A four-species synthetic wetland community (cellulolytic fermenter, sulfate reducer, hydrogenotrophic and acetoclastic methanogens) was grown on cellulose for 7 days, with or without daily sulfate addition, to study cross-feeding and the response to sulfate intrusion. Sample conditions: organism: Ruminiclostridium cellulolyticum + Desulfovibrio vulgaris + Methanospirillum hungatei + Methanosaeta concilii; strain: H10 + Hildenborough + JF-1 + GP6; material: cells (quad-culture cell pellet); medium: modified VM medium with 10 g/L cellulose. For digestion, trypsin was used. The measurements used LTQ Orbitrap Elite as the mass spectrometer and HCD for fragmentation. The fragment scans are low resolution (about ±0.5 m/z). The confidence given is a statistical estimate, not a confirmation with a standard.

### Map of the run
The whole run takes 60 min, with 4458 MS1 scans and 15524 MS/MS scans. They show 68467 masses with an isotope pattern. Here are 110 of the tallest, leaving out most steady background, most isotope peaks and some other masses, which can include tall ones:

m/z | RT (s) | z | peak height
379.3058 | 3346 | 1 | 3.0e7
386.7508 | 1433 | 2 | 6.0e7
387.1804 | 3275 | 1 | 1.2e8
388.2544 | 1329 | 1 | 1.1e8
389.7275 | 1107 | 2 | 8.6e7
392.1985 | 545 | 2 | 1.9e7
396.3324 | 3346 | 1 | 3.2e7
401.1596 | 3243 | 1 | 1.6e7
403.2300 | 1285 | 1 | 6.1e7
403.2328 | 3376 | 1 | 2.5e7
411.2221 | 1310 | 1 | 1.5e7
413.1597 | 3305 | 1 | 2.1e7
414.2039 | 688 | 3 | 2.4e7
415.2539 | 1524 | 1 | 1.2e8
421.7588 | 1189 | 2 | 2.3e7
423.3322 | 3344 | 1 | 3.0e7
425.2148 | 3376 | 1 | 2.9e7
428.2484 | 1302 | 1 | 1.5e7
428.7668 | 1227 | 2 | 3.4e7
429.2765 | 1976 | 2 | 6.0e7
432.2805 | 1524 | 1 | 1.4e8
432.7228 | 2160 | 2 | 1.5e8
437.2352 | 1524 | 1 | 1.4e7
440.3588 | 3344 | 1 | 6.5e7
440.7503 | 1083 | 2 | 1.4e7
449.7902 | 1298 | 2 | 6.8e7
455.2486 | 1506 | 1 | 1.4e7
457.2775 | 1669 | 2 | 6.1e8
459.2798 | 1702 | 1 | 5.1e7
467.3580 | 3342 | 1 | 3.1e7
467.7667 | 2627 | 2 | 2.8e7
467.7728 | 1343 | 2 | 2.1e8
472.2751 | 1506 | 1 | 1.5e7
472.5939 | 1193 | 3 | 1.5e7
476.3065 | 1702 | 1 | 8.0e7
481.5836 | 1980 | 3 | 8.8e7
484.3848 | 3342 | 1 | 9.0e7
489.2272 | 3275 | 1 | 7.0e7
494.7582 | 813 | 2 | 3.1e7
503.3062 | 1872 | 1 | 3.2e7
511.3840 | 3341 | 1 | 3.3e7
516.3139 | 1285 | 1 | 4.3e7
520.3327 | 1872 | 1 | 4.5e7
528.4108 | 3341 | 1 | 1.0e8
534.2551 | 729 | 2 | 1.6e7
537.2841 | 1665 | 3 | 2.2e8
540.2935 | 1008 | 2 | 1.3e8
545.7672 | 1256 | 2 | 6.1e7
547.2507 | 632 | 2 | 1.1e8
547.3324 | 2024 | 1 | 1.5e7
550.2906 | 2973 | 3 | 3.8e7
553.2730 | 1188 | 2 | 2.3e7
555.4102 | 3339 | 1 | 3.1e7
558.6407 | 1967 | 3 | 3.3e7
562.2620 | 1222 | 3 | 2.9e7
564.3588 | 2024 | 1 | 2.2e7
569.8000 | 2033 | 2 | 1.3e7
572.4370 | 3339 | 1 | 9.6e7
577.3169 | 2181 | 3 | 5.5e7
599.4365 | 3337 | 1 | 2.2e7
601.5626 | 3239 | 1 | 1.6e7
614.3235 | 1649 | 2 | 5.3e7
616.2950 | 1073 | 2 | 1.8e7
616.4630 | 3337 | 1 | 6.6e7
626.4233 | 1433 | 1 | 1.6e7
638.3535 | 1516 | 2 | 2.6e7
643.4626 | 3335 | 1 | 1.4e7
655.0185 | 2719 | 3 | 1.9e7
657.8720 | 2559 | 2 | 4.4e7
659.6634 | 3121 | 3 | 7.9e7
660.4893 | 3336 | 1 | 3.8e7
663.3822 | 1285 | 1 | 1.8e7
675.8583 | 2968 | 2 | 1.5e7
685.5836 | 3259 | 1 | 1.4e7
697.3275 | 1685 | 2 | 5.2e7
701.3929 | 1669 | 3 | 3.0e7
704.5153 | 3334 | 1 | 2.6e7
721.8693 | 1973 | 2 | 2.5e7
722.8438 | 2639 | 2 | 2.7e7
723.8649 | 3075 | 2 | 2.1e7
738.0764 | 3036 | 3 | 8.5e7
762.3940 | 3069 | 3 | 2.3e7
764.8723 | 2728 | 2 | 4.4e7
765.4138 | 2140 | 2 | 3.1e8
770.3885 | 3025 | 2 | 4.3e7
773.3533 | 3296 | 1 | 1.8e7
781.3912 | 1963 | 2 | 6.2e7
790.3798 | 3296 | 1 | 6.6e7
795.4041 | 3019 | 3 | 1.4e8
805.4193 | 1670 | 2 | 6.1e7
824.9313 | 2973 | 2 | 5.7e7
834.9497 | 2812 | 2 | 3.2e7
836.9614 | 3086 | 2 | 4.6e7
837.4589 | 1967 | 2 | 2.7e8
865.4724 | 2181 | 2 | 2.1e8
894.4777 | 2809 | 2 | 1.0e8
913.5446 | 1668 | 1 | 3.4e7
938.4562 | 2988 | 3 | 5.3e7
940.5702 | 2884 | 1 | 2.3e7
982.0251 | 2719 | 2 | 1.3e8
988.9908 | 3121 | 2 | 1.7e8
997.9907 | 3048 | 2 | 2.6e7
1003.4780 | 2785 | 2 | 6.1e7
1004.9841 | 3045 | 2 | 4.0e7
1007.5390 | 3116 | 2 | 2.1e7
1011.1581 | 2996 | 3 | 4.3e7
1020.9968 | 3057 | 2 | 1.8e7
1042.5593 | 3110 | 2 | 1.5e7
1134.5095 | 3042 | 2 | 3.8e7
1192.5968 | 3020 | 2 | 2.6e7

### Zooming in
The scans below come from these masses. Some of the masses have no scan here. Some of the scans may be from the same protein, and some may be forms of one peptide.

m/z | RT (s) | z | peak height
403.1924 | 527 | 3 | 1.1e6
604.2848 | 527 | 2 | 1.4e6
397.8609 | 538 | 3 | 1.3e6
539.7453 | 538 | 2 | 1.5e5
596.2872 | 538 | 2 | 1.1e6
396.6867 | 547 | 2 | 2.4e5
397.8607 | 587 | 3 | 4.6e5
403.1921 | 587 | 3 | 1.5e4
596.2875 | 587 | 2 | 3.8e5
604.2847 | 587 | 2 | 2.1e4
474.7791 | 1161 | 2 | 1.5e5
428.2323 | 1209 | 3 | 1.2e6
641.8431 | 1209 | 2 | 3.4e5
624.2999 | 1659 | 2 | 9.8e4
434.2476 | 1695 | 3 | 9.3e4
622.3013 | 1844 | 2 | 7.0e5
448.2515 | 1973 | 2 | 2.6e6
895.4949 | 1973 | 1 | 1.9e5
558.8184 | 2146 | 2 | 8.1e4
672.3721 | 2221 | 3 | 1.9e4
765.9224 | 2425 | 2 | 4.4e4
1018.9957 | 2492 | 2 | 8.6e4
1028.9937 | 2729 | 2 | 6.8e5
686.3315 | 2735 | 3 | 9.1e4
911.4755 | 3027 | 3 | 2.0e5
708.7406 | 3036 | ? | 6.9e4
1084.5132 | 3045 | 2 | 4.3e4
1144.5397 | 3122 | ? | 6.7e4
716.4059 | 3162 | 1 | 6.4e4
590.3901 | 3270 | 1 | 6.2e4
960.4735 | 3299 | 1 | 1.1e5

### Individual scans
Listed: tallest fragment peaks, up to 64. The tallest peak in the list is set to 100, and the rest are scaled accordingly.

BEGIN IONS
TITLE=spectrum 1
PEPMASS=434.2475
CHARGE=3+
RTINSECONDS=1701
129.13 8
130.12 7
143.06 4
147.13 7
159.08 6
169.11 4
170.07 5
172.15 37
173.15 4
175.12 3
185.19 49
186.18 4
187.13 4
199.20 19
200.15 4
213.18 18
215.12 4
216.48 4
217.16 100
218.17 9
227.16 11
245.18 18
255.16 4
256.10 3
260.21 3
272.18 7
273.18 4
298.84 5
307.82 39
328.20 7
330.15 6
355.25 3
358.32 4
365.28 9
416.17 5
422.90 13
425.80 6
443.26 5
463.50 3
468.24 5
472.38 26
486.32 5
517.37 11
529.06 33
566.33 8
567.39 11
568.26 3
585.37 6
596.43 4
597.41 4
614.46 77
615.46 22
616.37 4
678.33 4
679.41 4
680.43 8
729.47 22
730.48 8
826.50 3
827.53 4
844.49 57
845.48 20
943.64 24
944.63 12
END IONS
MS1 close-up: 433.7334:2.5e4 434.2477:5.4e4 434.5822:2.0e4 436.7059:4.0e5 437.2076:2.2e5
Explained peaks:
mz,ion
147.13,y1 +K
260.21,y2 +I
517.37,y4 +TR
614.46,y5 +P
307.82,y5++
729.47,y6 +D
365.28,y6++
844.49,y7 +D
422.90,y7++
943.64,y8 +V
472.38,y8++
529.06,y9++ +I
585.37,y10++ +I
245.18,b2 +MI
358.32,b3 +I
443.26,b8++
129.13,y1-H2O
596.43,y5-H2O
597.41,y5-NH3
826.50,y7-H2O
227.16,b2-H2O
217.16,a2
615.46,y5 iso1
730.48,y6 iso1
845.48,y7 iso1
944.63,y8 iso1
Potential peptides: {"MIIVDDPTRIK": "99%"}
From: Phosphodiester glycosidase domain-containing protein (Ccel_2213, B8I4Q1)

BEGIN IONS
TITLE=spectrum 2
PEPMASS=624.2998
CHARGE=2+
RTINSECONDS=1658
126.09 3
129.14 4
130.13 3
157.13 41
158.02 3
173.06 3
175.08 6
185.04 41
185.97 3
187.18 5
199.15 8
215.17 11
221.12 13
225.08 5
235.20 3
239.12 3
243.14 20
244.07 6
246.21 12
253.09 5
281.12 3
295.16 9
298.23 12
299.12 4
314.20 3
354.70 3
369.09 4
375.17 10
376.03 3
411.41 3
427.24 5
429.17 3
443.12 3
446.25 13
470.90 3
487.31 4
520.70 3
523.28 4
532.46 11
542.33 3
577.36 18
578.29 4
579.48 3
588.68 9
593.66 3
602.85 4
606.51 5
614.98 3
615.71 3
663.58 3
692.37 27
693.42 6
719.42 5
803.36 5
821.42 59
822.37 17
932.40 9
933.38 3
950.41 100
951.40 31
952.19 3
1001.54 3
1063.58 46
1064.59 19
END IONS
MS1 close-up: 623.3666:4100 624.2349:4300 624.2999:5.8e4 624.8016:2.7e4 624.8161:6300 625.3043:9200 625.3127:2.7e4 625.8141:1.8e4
Explained peaks:
mz,ion
175.08,y1 +R
246.21,y2 +A
375.17,y3 +E
446.25,y4 +A
577.36,y5 +M
692.37,y6 +D
821.42,y7 +E
950.41,y8 +E
1063.58,y9 +I
532.46,y9++
588.68,y10++ +L
185.04,b2 +AL
298.23,b3 +I
427.24,b4 +E
429.17,y4-NH3
803.36,y7-H2O
932.40,y8-H2O
157.13,a2 or y1-H2O
376.03,y3 iso1
578.29,y5 iso1
693.42,y6 iso1
822.37,y7 iso1
951.40,y8 iso1
1064.59,y9 iso1
Potential peptides: {"ALIEEDMAEAR": "99%"}
From: DSBA-like thioredoxin domain protein (DVU_0034, Q72G27, Nitratidesulfovibrio vulgaris)

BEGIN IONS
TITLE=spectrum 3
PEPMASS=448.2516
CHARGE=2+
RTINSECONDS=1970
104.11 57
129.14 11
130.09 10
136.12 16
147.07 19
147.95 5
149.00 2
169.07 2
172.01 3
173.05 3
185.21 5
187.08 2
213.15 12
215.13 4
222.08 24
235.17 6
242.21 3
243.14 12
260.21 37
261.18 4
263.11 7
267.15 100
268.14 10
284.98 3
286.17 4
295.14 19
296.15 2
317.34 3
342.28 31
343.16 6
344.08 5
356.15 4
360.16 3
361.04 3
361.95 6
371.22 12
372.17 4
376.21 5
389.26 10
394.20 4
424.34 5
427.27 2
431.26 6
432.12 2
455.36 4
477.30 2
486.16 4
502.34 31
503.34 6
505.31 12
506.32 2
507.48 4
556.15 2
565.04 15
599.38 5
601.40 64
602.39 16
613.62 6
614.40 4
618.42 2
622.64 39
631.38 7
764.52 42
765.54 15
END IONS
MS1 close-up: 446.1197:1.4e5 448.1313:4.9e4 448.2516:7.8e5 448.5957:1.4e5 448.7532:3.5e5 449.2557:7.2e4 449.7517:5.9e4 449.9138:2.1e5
Explained peaks:
mz,ion
147.07,y1 +K
260.21,y2 +I
389.26,y3 +E
502.34,y4 +L
601.40,y5 +V
764.52,y6 +Y
295.14,b2 +MY
394.20,b3 +V
129.14,y1-H2O
242.21,y2-H2O
243.14,y2-NH3
371.22,y3-H2O
376.21,b3-H2O
267.15,a2
136.12,Y immonium
503.34,y4 iso1
602.39,y5 iso1
765.54,y6 iso1
Potential peptides: {"MYVLEIK": "99%"}
From: ABC transporter related (Ccel_0966, B8I968)

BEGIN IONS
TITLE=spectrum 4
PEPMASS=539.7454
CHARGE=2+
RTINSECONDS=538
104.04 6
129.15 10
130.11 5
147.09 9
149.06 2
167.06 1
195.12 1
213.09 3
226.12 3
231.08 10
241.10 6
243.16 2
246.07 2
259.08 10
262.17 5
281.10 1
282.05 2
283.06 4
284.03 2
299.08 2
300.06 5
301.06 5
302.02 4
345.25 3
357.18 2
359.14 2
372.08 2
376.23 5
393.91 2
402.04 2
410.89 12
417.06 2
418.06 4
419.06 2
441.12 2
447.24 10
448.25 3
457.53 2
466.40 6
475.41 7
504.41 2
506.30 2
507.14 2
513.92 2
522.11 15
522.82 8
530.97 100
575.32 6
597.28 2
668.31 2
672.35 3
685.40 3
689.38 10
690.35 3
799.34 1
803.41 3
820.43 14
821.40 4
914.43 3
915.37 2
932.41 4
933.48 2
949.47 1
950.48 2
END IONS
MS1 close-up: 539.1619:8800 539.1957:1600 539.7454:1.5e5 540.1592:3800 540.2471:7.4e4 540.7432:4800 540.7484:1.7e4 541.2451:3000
Explained peaks:
mz,ion
147.09,y1 +K
262.17,y2 +D
376.23,y3 +N
447.24,y4 +A
575.32,y5 +K
689.38,y6 +N
345.25,y6++
820.43,y7 +M
410.89,y7++
475.41,y8++ +E
259.08,b2 +EE
129.15,y1-H2O
672.35,y6-NH3
803.41,y7-NH3
241.10,b2-H2O
372.08,b3-H2O
685.40,b6-H2O
914.43,b8-H2O
231.08,a2
530.97,precursor-H2O++
104.04,M immonium
448.25,y4 iso1
690.35,y6 iso1
821.40,y7 iso1
Potential peptides: {"EEMNKANDK": "99%"}
From: Small ribosomal subunit protein uS19 (rpsS, B8I7Y3)

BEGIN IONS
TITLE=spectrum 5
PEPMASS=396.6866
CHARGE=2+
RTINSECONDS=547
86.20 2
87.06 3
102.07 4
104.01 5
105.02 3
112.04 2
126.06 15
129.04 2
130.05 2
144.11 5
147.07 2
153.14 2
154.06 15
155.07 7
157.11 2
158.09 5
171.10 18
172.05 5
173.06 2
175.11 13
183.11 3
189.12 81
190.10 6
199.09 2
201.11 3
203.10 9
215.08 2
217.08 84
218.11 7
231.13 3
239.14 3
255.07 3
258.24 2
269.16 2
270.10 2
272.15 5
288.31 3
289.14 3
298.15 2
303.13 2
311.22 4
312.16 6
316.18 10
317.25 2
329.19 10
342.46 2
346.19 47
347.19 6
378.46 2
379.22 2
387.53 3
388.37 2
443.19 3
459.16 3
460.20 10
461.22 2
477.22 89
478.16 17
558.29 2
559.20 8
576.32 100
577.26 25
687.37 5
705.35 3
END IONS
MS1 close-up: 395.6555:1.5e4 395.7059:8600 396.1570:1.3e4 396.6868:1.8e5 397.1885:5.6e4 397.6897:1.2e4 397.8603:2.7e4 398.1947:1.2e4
Explained peaks:
mz,ion
175.11,y1 +R
346.19,y3 +GN
477.22,y4 +M
239.14,y4++
576.32,y5 +V
705.35,y6 +E
217.08,b2 +SE
316.18,b3 +V
157.11,y1-H2O
158.09,y1-NH3
272.15,y2-NH3
329.19,y3-NH3
460.20,y4-NH3
558.29,y5-H2O
687.37,y6-H2O
199.09,b2-H2O
298.15,b3-H2O
189.12,a2
104.01,M immonium
461.22,y4-NH3 iso1
478.16,y4 iso1
577.26,y5 iso1
Potential peptides: {"SEVMGNR": "99%"}
From: ABC transporter related (Ccel_0966, B8I968)

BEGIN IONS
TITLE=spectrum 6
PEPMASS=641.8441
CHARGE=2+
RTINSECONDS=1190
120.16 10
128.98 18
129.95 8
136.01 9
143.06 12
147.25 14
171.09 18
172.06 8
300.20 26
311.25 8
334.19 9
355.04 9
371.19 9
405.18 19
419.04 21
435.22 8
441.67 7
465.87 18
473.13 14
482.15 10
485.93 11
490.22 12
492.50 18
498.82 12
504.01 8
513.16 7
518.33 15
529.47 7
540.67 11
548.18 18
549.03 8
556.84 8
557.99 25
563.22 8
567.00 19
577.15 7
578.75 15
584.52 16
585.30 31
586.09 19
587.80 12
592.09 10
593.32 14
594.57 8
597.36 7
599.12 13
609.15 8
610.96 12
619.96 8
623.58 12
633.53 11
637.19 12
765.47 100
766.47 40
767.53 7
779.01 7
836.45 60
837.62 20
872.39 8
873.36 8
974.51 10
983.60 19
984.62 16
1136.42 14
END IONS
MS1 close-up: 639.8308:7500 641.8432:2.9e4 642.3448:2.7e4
Explained peaks:
mz,ion
147.25,y1 +K
765.47,y6
836.45,y7 +A
419.04,y7++
983.60,y8 +F
492.50,y8++
556.84,y9++ +E
585.30,y10++ +G
171.09,b2 +LG
300.20,b3 +E
518.33,b5 +FA
872.39,b8 +PTR
597.36,b6-H2O
120.16,F immonium
136.01,Y immonium
766.47,y6 iso1
837.62,y7 iso1
Potential peptides: {"LGEFAPTRTYK": "99%"}
From: Small ribosomal subunit protein uS19 (rpsS, B8I7Y3)

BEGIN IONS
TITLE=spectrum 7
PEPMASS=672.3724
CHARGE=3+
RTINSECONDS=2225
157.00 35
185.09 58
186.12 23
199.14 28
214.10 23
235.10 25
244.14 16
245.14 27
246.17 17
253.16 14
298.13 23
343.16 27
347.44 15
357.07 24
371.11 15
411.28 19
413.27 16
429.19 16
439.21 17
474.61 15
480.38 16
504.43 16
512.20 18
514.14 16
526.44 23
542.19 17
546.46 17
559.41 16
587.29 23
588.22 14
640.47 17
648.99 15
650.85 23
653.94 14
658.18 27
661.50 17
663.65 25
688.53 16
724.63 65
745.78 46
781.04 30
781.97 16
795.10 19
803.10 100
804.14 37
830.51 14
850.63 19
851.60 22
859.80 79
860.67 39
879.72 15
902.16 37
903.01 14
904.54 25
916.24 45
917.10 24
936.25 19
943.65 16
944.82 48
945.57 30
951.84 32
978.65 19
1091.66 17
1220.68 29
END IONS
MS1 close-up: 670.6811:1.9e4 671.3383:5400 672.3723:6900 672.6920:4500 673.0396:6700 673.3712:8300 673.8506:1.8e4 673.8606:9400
Explained peaks:
mz,ion
504.43,y4
439.21,y8++
978.65,y9 +T
1091.66,y10 +L
546.46,y10++
688.53,y13++ +GNL
745.78,y14++ +N
803.10,y15++ +D
859.80,y16++ +I
916.24,y17++ +I
951.84,y18++ +A
185.09,b2 +IA
298.13,b3 +I
411.28,b4 +I
526.44,b5 +D
640.47,b6 +N
157.00,a2
Potential peptides: {"IAIIDNGNLLTSGTKEQ(+0.98)VK": "95%"}
From: ABC transporter related (Ccel_0966, B8I968)

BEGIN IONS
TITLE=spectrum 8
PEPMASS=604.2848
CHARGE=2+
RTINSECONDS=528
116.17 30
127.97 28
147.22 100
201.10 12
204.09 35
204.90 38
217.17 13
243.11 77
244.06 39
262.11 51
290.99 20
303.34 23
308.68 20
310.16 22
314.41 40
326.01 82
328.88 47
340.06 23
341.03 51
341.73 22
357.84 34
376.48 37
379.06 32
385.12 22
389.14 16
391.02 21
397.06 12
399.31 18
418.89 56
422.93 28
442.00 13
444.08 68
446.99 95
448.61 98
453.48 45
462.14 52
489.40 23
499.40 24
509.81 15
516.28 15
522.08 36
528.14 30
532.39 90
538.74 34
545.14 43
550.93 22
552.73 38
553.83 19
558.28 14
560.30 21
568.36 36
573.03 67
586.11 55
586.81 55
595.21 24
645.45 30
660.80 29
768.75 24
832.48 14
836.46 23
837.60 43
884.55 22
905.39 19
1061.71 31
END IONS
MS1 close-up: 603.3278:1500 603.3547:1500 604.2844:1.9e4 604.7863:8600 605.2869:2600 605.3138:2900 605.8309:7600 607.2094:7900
Relative to scan 4, this peptide measures about 129.08 Da heavier. Shared peaks include scan 4's y1, y2 and y4.
Explained peaks:
mz,ion
147.22,y1 +K
262.11,y2 +D
446.99,y4 +AN
836.46,y7 +M(+15.99)NK
418.89,y7++
243.11,b2 +IE
832.48,b7
558.28,y5-NH3
595.21,precursor-H2O++
Potential peptides: {"IEEM(+15.99)NKANDK": "98%"}
From: Small ribosomal subunit protein uS19 (rpsS, B8I7Y3)

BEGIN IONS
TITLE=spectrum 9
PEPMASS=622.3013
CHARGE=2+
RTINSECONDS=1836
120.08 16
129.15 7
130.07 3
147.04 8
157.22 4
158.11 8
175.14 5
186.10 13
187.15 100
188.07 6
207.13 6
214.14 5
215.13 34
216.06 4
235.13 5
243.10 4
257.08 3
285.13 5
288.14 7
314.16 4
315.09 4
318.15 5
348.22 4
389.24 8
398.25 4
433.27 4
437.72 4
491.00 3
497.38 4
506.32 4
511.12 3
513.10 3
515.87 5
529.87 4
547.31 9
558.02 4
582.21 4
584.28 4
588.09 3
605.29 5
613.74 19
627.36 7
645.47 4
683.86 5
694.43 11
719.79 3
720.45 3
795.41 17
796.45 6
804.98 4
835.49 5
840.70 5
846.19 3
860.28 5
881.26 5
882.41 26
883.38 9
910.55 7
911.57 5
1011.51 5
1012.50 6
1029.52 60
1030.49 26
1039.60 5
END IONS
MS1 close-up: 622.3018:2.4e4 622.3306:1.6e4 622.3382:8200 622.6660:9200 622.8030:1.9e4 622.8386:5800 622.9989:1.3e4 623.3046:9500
Explained peaks:
mz,ion
433.27,y4
547.31,y5 +N
694.43,y6 +F
795.41,y7 +T
398.25,y7++
882.41,y8 +S
1029.52,y9 +F
215.13,b2 +TI
129.15,y1-H2O
186.10,y2-H2O
1011.51,y9-H2O
187.15,a2
120.08,F immonium
796.45,y7 iso1
883.38,y8 iso1
1030.49,y9 iso1
Potential peptides: {"TIFSTFNNDGK": "99%"}
From: Glucanase (Ccel_2621, B8I6V7)

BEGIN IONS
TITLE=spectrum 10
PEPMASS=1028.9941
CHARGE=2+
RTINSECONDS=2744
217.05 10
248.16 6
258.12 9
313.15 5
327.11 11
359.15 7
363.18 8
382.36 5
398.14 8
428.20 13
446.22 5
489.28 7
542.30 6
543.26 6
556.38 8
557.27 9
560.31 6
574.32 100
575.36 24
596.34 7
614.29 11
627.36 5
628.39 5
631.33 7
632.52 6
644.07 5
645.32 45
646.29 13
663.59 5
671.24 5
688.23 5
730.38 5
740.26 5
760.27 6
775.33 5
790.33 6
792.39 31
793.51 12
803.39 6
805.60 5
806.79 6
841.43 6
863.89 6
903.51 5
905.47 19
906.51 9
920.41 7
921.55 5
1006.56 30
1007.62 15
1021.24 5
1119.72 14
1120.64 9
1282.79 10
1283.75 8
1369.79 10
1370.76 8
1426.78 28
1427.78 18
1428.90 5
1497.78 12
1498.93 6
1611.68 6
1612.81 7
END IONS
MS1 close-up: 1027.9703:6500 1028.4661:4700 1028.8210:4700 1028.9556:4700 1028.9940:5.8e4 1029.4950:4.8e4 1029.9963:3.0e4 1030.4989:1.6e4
Explained peaks:
mz,ion
248.16,y2 +TK
363.18,y3 +D
574.32,y5 +PN
645.32,y6 +A
792.39,y7 +F
905.47,y8 +L
1006.56,y9 +T
1119.72,y10 +I
1282.79,y11 +Y
1369.79,y12 +S
1426.78,y13 +G
1497.78,y14 +A
258.12,b3 +AAD
359.15,b4 +T
446.22,b5 +S
560.31,b6 +N
631.33,b7 +A
688.23,b8 +G
775.33,b9 +S
556.38,y5-H2O
557.27,y5-NH3
627.36,y6-H2O
428.20,b5-H2O
542.30,b6-H2O
614.29,b7-NH3
671.24,b8-NH3
920.41,b10-H2O
575.36,y5 iso1
646.29,y6 iso1
793.51,y7 iso1
906.51,y8 iso1
1007.62,y9 iso1
1120.64,y10 iso1
1283.75,y11 iso1
1370.76,y12 iso1
1427.78,y13 iso1
1498.93,y14 iso1
Potential peptides: {"AADTSNAGSYITLFAPNDTK": "99%"}
From: Uncharacterized protein (Ccel_2529, B8I692)

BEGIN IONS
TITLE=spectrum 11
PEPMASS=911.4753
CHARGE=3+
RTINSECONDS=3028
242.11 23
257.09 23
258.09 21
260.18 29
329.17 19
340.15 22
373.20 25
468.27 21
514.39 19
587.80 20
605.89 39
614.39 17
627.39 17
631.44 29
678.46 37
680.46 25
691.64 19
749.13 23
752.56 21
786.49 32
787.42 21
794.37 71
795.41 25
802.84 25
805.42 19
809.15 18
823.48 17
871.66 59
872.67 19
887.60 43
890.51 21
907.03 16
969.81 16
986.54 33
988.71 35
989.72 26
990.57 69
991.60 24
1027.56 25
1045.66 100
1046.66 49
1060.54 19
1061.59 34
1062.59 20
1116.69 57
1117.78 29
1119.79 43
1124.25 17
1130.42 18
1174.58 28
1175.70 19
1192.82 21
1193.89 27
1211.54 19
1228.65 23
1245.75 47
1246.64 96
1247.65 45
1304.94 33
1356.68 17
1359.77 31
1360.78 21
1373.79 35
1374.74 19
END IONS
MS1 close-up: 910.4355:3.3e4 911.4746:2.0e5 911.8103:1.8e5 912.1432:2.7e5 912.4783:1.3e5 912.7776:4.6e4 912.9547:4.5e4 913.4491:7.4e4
Explained peaks:
mz,ion
260.18,y2 +LK
373.20,y3 +L
786.49,y7
887.60,y8 +T
988.71,y9 +T
1045.66,y10 +G
1116.69,y11 +A
1245.75,y12 +E
1373.79,y13 +Q
468.27,b5
631.44,b6 +Y
794.37,b7 +Y
990.57,b9 +PV
1061.59,b10 +A
1246.64,b12 +GQ
1359.77,b13 +I
680.46,b13++
809.15,b15++ +QE
1027.56,y10-H2O
1124.25,y21-H2O++
787.42,y7 iso1
795.41,b7 iso1
989.72,y9 iso1
991.60,b9 iso1
1046.66,y10 iso1
1062.59,b10 iso1
1117.78,y11 iso1
1247.65,b12 iso1
1360.78,b13 iso1
1374.74,y13 iso1
Potential peptides: {"APELGYYPVAGQIQEAGTTNAEVLLK": "99%"}
From: Uncharacterized protein (Ccel_2529, B8I692)

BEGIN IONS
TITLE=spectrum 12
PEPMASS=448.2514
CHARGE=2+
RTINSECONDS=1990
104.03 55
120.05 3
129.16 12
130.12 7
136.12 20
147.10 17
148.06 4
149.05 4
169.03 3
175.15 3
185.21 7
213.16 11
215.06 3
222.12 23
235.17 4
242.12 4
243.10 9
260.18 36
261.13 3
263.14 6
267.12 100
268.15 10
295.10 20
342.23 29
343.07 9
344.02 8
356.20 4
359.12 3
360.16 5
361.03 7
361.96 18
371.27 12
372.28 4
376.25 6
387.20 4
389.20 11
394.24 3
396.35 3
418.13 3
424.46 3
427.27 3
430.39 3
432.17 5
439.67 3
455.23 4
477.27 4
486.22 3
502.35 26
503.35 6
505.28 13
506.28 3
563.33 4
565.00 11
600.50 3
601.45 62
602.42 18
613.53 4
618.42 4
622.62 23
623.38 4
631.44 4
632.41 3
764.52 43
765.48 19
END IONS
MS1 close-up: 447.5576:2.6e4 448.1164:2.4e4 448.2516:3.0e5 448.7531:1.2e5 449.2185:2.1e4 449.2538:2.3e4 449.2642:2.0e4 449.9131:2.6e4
Same precursor as scan 3 and at about the same time. Shared peaks include scan 3's b2, b3, y1, y2, y3, y4, y5 and y6.
Explained peaks:
mz,ion
147.10,y1 +K
260.18,y2 +I
389.20,y3 +E
502.35,y4 +L
601.45,y5 +V
764.52,y6 +Y
295.10,b2 +MY
394.24,b3 +V
129.16,y1-H2O
371.27,y3-H2O
376.25,b3-H2O
267.12,a2
136.12,Y immonium
503.35,y4 iso1
602.42,y5 iso1
765.48,y6 iso1
Potential peptides: {"MYVLEIK": "99%"}
From: ABC transporter related (Ccel_0966, B8I968)

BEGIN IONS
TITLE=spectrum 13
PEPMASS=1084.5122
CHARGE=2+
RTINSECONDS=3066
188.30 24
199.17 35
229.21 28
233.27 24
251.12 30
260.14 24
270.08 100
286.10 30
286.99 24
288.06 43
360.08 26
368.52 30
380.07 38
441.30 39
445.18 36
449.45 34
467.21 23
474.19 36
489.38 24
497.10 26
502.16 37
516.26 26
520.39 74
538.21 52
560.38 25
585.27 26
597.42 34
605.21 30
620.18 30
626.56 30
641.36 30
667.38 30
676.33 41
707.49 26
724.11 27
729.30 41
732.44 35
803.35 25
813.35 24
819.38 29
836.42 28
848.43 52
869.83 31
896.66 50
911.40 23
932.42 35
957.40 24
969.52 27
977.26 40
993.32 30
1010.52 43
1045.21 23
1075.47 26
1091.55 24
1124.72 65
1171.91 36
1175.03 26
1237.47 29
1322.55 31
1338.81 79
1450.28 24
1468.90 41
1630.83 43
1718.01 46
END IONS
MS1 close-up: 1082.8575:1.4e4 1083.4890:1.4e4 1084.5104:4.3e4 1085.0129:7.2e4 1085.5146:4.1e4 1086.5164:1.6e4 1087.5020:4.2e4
Explained peaks:
mz,ion
520.39,y4
667.38,y5 +F
896.66,y7 +ND
1010.52,y8 +N
1124.72,y9 +N
1237.47,y10 +I
1338.81,y11 +T
1630.83,y13 +YE
1718.01,y14 +S
288.06,b3 +DTA
538.21,b5 +YS
199.17,b2-H2O
270.08,b3-H2O
813.35,b7-NH3
260.14,y2 or a3
1075.47,precursor-H2O++
Potential peptides: {"DTAYSYETINNNDFFLIK": "99%"}
From: Uncharacterized protein (Ccel_2529, B8I692)

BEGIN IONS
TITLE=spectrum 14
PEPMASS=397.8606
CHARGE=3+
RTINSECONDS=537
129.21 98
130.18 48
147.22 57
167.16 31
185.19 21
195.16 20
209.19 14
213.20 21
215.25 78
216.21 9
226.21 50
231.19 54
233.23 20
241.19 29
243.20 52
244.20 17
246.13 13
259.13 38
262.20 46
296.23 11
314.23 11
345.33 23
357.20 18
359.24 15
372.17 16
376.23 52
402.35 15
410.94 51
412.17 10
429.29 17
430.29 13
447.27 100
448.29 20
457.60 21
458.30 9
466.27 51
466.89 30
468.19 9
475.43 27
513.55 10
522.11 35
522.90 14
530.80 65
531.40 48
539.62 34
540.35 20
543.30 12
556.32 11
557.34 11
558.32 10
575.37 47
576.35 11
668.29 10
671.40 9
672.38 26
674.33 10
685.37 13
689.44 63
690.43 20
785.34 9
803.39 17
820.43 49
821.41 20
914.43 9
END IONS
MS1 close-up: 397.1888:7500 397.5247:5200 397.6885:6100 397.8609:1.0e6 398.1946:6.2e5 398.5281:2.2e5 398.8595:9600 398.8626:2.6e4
Against scan 8, the neutral mass is about 16.00 Da lighter. The peaks in common include that scan's b2, y1, y2 and y4. Moved by the same mass, divided by the ion's charge: that scan's y7 to 820.43, y7++ to 410.94.
Explained peaks:
mz,ion
147.22,y1 +K
262.20,y2 +D
376.23,y3 +N
447.27,y4 +A
575.37,y5 +K
689.44,y6 +N
345.33,y6++
820.43,y7 +M
410.94,y7++
475.43,y8++ +E
539.62,y9++ +E
243.20,b2 +IE
372.17,b3 +E
129.21,y1-H2O
359.24,y3-NH3
429.29,y4-H2O
671.40,y6-H2O
672.38,y6-NH3
803.39,y7-NH3
215.25,a2
448.29,y4 iso1
576.35,y5 iso1
690.43,y6 iso1
821.41,y7 iso1
Potential peptides: {"IEEMNKANDK": "99%"}
From: Small ribosomal subunit protein uS19 (rpsS, B8I7Y3)

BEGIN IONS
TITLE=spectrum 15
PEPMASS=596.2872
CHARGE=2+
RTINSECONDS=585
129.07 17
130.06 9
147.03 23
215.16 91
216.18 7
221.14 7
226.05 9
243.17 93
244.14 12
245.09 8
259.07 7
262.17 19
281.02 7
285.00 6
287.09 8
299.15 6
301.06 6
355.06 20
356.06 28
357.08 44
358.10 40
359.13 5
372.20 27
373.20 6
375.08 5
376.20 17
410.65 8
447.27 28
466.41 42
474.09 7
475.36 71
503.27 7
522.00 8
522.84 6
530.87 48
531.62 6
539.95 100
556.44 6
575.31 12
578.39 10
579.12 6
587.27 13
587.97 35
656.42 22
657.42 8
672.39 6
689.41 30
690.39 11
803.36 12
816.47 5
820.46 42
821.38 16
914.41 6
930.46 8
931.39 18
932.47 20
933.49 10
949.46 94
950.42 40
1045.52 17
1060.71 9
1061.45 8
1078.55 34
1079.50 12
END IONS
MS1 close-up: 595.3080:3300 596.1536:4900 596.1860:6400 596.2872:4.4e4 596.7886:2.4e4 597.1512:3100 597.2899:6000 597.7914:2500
Same neutral mass as scan 14, at another charge. The peaks in common include scan 14's y3, y4, y5, y6, y7, y7++, y8++ and y9++.
Explained peaks:
mz,ion
147.03,y1 +K
262.17,y2 +D
376.20,y3 +N
447.27,y4 +A
575.31,y5 +K
689.41,y6 +N
820.46,y7 +M
410.65,y7++
949.46,y8 +E
475.36,y8++
1078.55,y9 +E
539.95,y9++
243.17,b2 +IE
372.20,b3 +E
503.27,b4 +M
816.47,b7 +NKA
930.46,b8 +N
1045.52,b9 +D
129.07,y1-H2O
672.39,y6-NH3
803.36,y7-NH3
931.39,y8-H2O
932.47,y8-NH3
1061.45,y9-NH3
215.16,a2
587.27,precursor-H2O++
373.20,b3 iso1
690.39,y6 iso1
821.38,y7 iso1
933.49,y8-NH3 iso1
950.42,y8 iso1
1079.50,y9 iso1
Potential peptides: {"IEEMNKANDK": "99%"}
From: Small ribosomal subunit protein uS19 (rpsS, B8I7Y3)

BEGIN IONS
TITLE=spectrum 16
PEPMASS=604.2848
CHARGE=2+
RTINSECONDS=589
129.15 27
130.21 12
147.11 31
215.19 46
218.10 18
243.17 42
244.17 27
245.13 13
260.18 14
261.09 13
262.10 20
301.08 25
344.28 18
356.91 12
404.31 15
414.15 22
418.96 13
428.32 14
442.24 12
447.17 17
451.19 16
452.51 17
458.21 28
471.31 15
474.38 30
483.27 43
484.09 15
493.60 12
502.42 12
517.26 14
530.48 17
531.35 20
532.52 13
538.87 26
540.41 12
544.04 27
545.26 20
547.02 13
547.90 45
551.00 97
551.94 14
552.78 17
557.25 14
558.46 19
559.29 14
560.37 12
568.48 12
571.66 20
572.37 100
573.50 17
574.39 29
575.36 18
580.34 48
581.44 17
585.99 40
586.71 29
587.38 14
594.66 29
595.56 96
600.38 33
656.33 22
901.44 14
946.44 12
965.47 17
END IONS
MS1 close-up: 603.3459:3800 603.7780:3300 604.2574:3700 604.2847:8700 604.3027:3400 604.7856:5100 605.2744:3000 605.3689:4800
Same precursor as scan 8. Recurring here: that scan's b2, y1, y2, y4 and y7++.
Explained peaks:
mz,ion
147.11,y1 +K
262.10,y2 +D
447.17,y4 +AN
418.96,y7++ +M(+15.99)NK
965.47,y8 +E
483.27,y8++
547.90,y9++ +E
243.17,b2 +IE
946.44,b8
129.15,y1-H2O
215.19,a2
344.28,a3
595.56,precursor-H2O++
Potential peptides: {"IEEM(+15.99)NKANDK": "99%"}
From: Small ribosomal subunit protein uS19 (rpsS, B8I7Y3)

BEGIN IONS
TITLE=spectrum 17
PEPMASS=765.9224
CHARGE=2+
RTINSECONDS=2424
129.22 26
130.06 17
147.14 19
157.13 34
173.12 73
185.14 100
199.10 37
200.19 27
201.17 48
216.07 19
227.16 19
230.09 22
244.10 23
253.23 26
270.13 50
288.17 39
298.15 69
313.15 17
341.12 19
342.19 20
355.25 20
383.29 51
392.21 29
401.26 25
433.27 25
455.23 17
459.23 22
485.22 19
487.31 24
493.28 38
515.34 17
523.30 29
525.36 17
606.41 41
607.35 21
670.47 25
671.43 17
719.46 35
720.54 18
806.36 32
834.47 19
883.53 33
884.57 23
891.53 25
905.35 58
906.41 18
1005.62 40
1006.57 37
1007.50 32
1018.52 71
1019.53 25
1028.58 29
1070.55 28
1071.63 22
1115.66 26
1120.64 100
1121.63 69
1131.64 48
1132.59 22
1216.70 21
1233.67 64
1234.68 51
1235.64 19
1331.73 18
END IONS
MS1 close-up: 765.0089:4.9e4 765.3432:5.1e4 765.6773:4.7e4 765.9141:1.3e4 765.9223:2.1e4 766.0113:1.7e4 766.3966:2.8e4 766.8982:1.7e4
Explained peaks:
mz,ion
147.14,y1 +K
392.21,y4 +SGT
493.28,y5 +T
606.41,y6 +L
719.46,y7 +L
834.47,y8 +N(+0.98)
891.53,y9 +G
1005.62,y10 +N
1120.64,y11 +D
1233.67,y12 +I
185.14,b2 +IA
298.15,b3 +I
129.22,y1-H2O
230.09,y2-H2O
288.17,y3-NH3
1216.70,y12-NH3
157.13,a2
270.13,a3
383.29,a4
607.35,y6 iso1
720.54,y7 iso1
1121.63,y11 iso1
1234.68,y12 iso1
Potential peptides: {"IAIIDNGN(+0.98)LLTSGTK": "90%", "IAIIDN(+0.98)GNLLTSGTK": "5%"}
Too few site-determining ions to place the modification firmly.
From: ABC transporter related (Ccel_0966, B8I968)

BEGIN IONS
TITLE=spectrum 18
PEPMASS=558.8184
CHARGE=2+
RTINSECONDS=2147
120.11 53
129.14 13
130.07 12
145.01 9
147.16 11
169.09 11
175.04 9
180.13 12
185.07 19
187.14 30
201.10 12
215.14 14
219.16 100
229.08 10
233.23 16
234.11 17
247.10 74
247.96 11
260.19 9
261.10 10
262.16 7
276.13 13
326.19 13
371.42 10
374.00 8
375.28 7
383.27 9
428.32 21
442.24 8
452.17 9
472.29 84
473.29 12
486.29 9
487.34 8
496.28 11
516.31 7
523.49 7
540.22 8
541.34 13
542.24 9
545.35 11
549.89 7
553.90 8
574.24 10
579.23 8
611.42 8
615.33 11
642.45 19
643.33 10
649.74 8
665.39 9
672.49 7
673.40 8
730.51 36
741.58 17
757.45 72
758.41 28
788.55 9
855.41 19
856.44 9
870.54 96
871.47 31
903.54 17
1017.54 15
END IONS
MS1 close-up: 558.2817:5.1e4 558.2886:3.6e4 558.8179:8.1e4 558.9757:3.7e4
Explained peaks:
mz,ion
147.16,y1 +K
276.13,y2 +E
375.28,y3 +V
472.29,y4 +P
642.45,y6 +GI
757.45,y7 +D
870.54,y8 +I
1017.54,y9 +F
247.10,b2 +VF
129.14,y1-H2O
229.08,b2-H2O
219.16,a2
549.89,precursor-H2O++
120.11,F immonium
473.29,y4 iso1
643.33,y6 iso1
758.41,y7 iso1
871.47,y8 iso1
Potential peptides: {"VFIDGIPVEK": "99%"}
From: ABC transporter related (Ccel_0966, B8I968)

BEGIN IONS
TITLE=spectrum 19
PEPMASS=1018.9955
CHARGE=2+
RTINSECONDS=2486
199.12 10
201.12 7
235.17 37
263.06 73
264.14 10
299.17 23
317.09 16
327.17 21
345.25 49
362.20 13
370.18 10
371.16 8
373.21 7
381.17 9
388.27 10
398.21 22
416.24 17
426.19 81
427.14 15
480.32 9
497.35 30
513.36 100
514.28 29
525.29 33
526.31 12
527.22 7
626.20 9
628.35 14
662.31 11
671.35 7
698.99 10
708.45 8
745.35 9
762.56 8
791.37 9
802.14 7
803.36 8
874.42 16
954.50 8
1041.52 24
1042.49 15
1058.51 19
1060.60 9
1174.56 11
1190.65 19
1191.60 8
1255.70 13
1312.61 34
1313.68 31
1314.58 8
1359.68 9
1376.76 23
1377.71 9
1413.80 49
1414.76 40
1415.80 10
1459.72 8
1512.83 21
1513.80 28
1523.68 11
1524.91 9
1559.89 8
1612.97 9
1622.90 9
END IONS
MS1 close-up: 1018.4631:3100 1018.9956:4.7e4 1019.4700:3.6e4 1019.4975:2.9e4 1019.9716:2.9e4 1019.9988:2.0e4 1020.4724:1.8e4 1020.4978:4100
Explained peaks:
mz,ion
345.25,y3 +PTK
416.24,y4 +A
513.36,y5 +P
628.35,y6 +D
791.37,y7 +Y
954.50,y8 +Y
1041.52,y9 +S
1255.70,y11 +DV
1312.61,y12 +G
1413.80,y13 +T
1512.83,y14 +V
263.06,b2 +VY
426.19,b3 +Y
525.29,b4 +V
327.17,y3-H2O
708.45,b6-NH3
235.17,a2
497.35,a4
398.21,a3 or y4-H2O
427.14,b3 iso1
514.28,y5 iso1
526.31,b4 iso1
1042.49,y9 iso1
1313.68,y12 iso1
1414.76,y13 iso1
Potential peptides: {"VYYVVTGDVSYYDPAPTK": "99%"}
From: Uncharacterized protein (Ccel_2529, B8I692)

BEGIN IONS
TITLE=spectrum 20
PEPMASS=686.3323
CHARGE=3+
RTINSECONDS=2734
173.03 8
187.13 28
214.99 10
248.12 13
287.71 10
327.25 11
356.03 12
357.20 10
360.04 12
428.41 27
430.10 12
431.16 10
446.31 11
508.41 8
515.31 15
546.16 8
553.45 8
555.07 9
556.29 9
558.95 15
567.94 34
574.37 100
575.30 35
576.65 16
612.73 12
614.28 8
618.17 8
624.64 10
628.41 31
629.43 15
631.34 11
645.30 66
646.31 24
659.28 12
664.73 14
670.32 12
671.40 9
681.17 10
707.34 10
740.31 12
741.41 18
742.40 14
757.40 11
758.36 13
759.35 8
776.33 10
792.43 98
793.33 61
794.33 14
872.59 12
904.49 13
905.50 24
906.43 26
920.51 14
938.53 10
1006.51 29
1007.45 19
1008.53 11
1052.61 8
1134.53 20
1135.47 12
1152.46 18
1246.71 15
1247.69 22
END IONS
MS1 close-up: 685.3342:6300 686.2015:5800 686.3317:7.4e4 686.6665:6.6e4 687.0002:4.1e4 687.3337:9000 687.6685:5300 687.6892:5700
Same neutral mass as scan 10, at another charge and at about the same time. The peaks in common include that scan's b5, b7, y2, y5, y6, y7, y8 and y9.
Explained peaks:
mz,ion
248.12,y2 +TK
574.37,y5 +PND
287.71,y5++
645.30,y6 +A
792.43,y7 +F
905.50,y8 +L
1006.51,y9 +T
446.31,b5
631.34,b7 +NA
938.53,b10 +GSY
1152.46,b12 +IT
556.29,y5-H2O
614.28,b7-NH3
670.32,b8-H2O
757.40,b9-H2O
1134.53,b12-H2O
567.94,b12-H2O++
575.30,y5 iso1
646.31,y6 iso1
793.33,y7 iso1
1007.45,y9 iso1
1135.47,b12-H2O iso1
Potential peptides: {"AADTSNAGSYITLFAPNDTK": "90%"}
From: Uncharacterized protein (Ccel_2529, B8I692)

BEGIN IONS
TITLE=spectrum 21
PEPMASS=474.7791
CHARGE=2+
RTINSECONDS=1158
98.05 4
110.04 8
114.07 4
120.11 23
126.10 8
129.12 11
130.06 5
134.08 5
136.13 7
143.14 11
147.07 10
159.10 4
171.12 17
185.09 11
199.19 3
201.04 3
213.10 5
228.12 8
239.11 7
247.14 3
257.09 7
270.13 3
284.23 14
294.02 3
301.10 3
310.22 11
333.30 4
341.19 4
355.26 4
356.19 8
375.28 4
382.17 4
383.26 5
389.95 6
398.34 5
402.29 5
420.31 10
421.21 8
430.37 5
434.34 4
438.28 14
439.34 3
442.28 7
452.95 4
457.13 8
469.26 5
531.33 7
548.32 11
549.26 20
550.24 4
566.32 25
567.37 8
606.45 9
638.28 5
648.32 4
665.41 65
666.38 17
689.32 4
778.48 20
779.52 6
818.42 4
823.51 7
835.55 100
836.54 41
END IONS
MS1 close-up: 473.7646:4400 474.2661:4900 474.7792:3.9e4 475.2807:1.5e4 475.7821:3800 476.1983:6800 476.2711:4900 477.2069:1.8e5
Explained peaks:
mz,ion
147.07,y1 +K
310.22,y2 +Y
438.28,y3 +Q
566.32,y4 +Q
665.41,y5 +V
333.30,y5++
778.48,y6 +I
835.55,y7 +G
171.12,b2 +IG
284.23,b3 +I
383.26,b4 +V
129.12,y1-H2O
420.31,y3-H2O
548.32,y4-H2O
549.26,y4-NH3
818.42,y7-NH3
143.14,a2
355.26,a4
136.13,Y immonium
439.34,y3 iso1
550.24,y4-NH3 iso1
567.37,y4 iso1
666.38,y5 iso1
779.52,y6 iso1
836.54,y7 iso1
Potential peptides: {"IGIVQQYK": "99%"}
From: ABC transporter related (Ccel_0966, B8I968)

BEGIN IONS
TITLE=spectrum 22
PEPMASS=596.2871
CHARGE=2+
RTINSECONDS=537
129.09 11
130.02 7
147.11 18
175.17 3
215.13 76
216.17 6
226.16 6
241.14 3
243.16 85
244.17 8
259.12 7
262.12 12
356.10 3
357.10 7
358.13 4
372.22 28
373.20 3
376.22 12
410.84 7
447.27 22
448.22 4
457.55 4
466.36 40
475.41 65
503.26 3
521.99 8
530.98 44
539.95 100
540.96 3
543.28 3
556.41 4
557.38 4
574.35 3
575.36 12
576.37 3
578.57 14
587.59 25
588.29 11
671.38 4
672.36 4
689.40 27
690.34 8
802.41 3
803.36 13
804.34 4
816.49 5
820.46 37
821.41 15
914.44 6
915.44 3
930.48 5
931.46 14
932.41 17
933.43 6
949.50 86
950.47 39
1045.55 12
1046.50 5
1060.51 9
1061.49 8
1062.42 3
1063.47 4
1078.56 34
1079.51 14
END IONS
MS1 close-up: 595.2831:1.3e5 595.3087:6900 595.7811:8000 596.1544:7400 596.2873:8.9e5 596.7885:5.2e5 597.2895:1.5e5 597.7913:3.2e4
Same precursor as scan 15. Shared peaks include scan 15's y5, y6, y7, y7++, y8, y8++, y9 and y9++.
Explained peaks:
mz,ion
147.11,y1 +K
262.12,y2 +D
376.22,y3 +N
447.27,y4 +A
575.36,y5 +K
689.40,y6 +N
820.46,y7 +M
410.84,y7++
949.50,y8 +E
475.41,y8++
1078.56,y9 +E
539.95,y9++
243.16,b2 +IE
372.22,b3 +E
503.26,b4 +M
816.49,b7 +NKA
930.48,b8 +N
1045.55,b9 +D
129.09,y1-H2O
671.38,y6-H2O
802.41,y7-H2O
803.36,y7-NH3
931.46,y8-H2O
932.41,y8-NH3
1060.51,y9-H2O
530.98,y9-H2O++
226.16,b2-NH3
215.13,a2
587.59,precursor-H2O++
373.20,b3 iso1
448.22,y4 iso1
576.37,y5 iso1
690.34,y6 iso1
804.34,y7-NH3 iso1
821.41,y7 iso1
933.43,y8-NH3 iso1
950.47,y8 iso1
1046.50,b9 iso1
1079.51,y9 iso1
Potential peptides: {"IEEMNKANDK": "99%"}
From: Small ribosomal subunit protein uS19 (rpsS, B8I7Y3)

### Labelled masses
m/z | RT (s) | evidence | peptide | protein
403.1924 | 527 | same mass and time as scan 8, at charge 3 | IEEM(+15.99)NKANDK | rpsS
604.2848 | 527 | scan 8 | IEEM(+15.99)NKANDK | rpsS
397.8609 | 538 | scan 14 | IEEMNKANDK | rpsS
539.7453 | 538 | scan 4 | EEMNKANDK | rpsS
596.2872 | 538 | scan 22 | IEEMNKANDK | rpsS
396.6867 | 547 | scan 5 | SEVMGNR | ABC transporter related (B8I968)
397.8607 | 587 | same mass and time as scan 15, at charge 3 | IEEMNKANDK | rpsS
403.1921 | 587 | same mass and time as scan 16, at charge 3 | IEEM(+15.99)NKANDK | rpsS
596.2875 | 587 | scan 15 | IEEMNKANDK | rpsS
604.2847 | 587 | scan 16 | IEEM(+15.99)NKANDK | rpsS
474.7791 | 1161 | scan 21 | IGIVQQYK | ABC transporter related (B8I968)
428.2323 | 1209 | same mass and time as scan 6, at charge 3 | LGEFAPTRTYK | rpsS
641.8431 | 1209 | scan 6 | LGEFAPTRTYK | rpsS
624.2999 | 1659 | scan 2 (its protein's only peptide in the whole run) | ALIEEDMAEAR | DSBA-like thioredoxin domain protein (Q72G27) (rests on one peptide)
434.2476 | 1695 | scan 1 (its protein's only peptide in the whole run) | MIIVDDPTRIK | Phosphodiester glycosidase domain-containing protein (B8I4Q1) (rests on one peptide)
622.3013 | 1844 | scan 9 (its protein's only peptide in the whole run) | TIFSTFNNDGK | Glucanase (B8I6V7) (rests on one peptide)
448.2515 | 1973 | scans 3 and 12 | MYVLEIK | ABC transporter related (B8I968)
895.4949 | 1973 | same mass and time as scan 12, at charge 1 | MYVLEIK | ABC transporter related (B8I968)
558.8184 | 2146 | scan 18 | VFIDGIPVEK | ABC transporter related (B8I968)
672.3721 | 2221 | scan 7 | IAIIDNGNLLTSGTKEQ(+0.98)VK | ABC transporter related (B8I968)
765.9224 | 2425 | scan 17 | IAIIDNGN(+0.98)LLTSGTK (site uncertain) | ABC transporter related (B8I968)
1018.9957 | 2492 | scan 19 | VYYVVTGDVSYYDPAPTK | Uncharacterized protein (B8I692)
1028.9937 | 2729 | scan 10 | AADTSNAGSYITLFAPNDTK | Uncharacterized protein (B8I692)
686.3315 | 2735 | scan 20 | AADTSNAGSYITLFAPNDTK | Uncharacterized protein (B8I692)
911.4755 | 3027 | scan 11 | APELGYYPVAGQIQEAGTTNAEVLLK | Uncharacterized protein (B8I692)
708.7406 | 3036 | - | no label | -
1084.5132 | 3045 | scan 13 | DTAYSYETINNNDFFLIK | Uncharacterized protein (B8I692)
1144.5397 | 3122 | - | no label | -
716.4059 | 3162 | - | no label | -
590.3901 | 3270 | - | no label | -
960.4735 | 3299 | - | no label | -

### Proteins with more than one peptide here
- Scans 3, 5, 7, 12, 17, 18 and 21: 6 peptides of ABC transporter related (Ccel_0966, B8I968). These scans cover residues 1-7, 60-69, 77-84, 199-217 and 254-260 of its 310 residues.
- Scans 4, 6, 8, 14, 15, 16 and 22: 3 peptides of Small ribosomal subunit protein uS19 (rpsS, B8I7Y3). These scans cover residues 19-28 and 71-81 of its 93 residues.
- Scans 10, 11, 13, 19 and 20: 4 peptides of Uncharacterized protein (Ccel_2529, B8I692). These scans cover residues 155-180, 627-646, 666-683 and 737-754 of its 944 residues.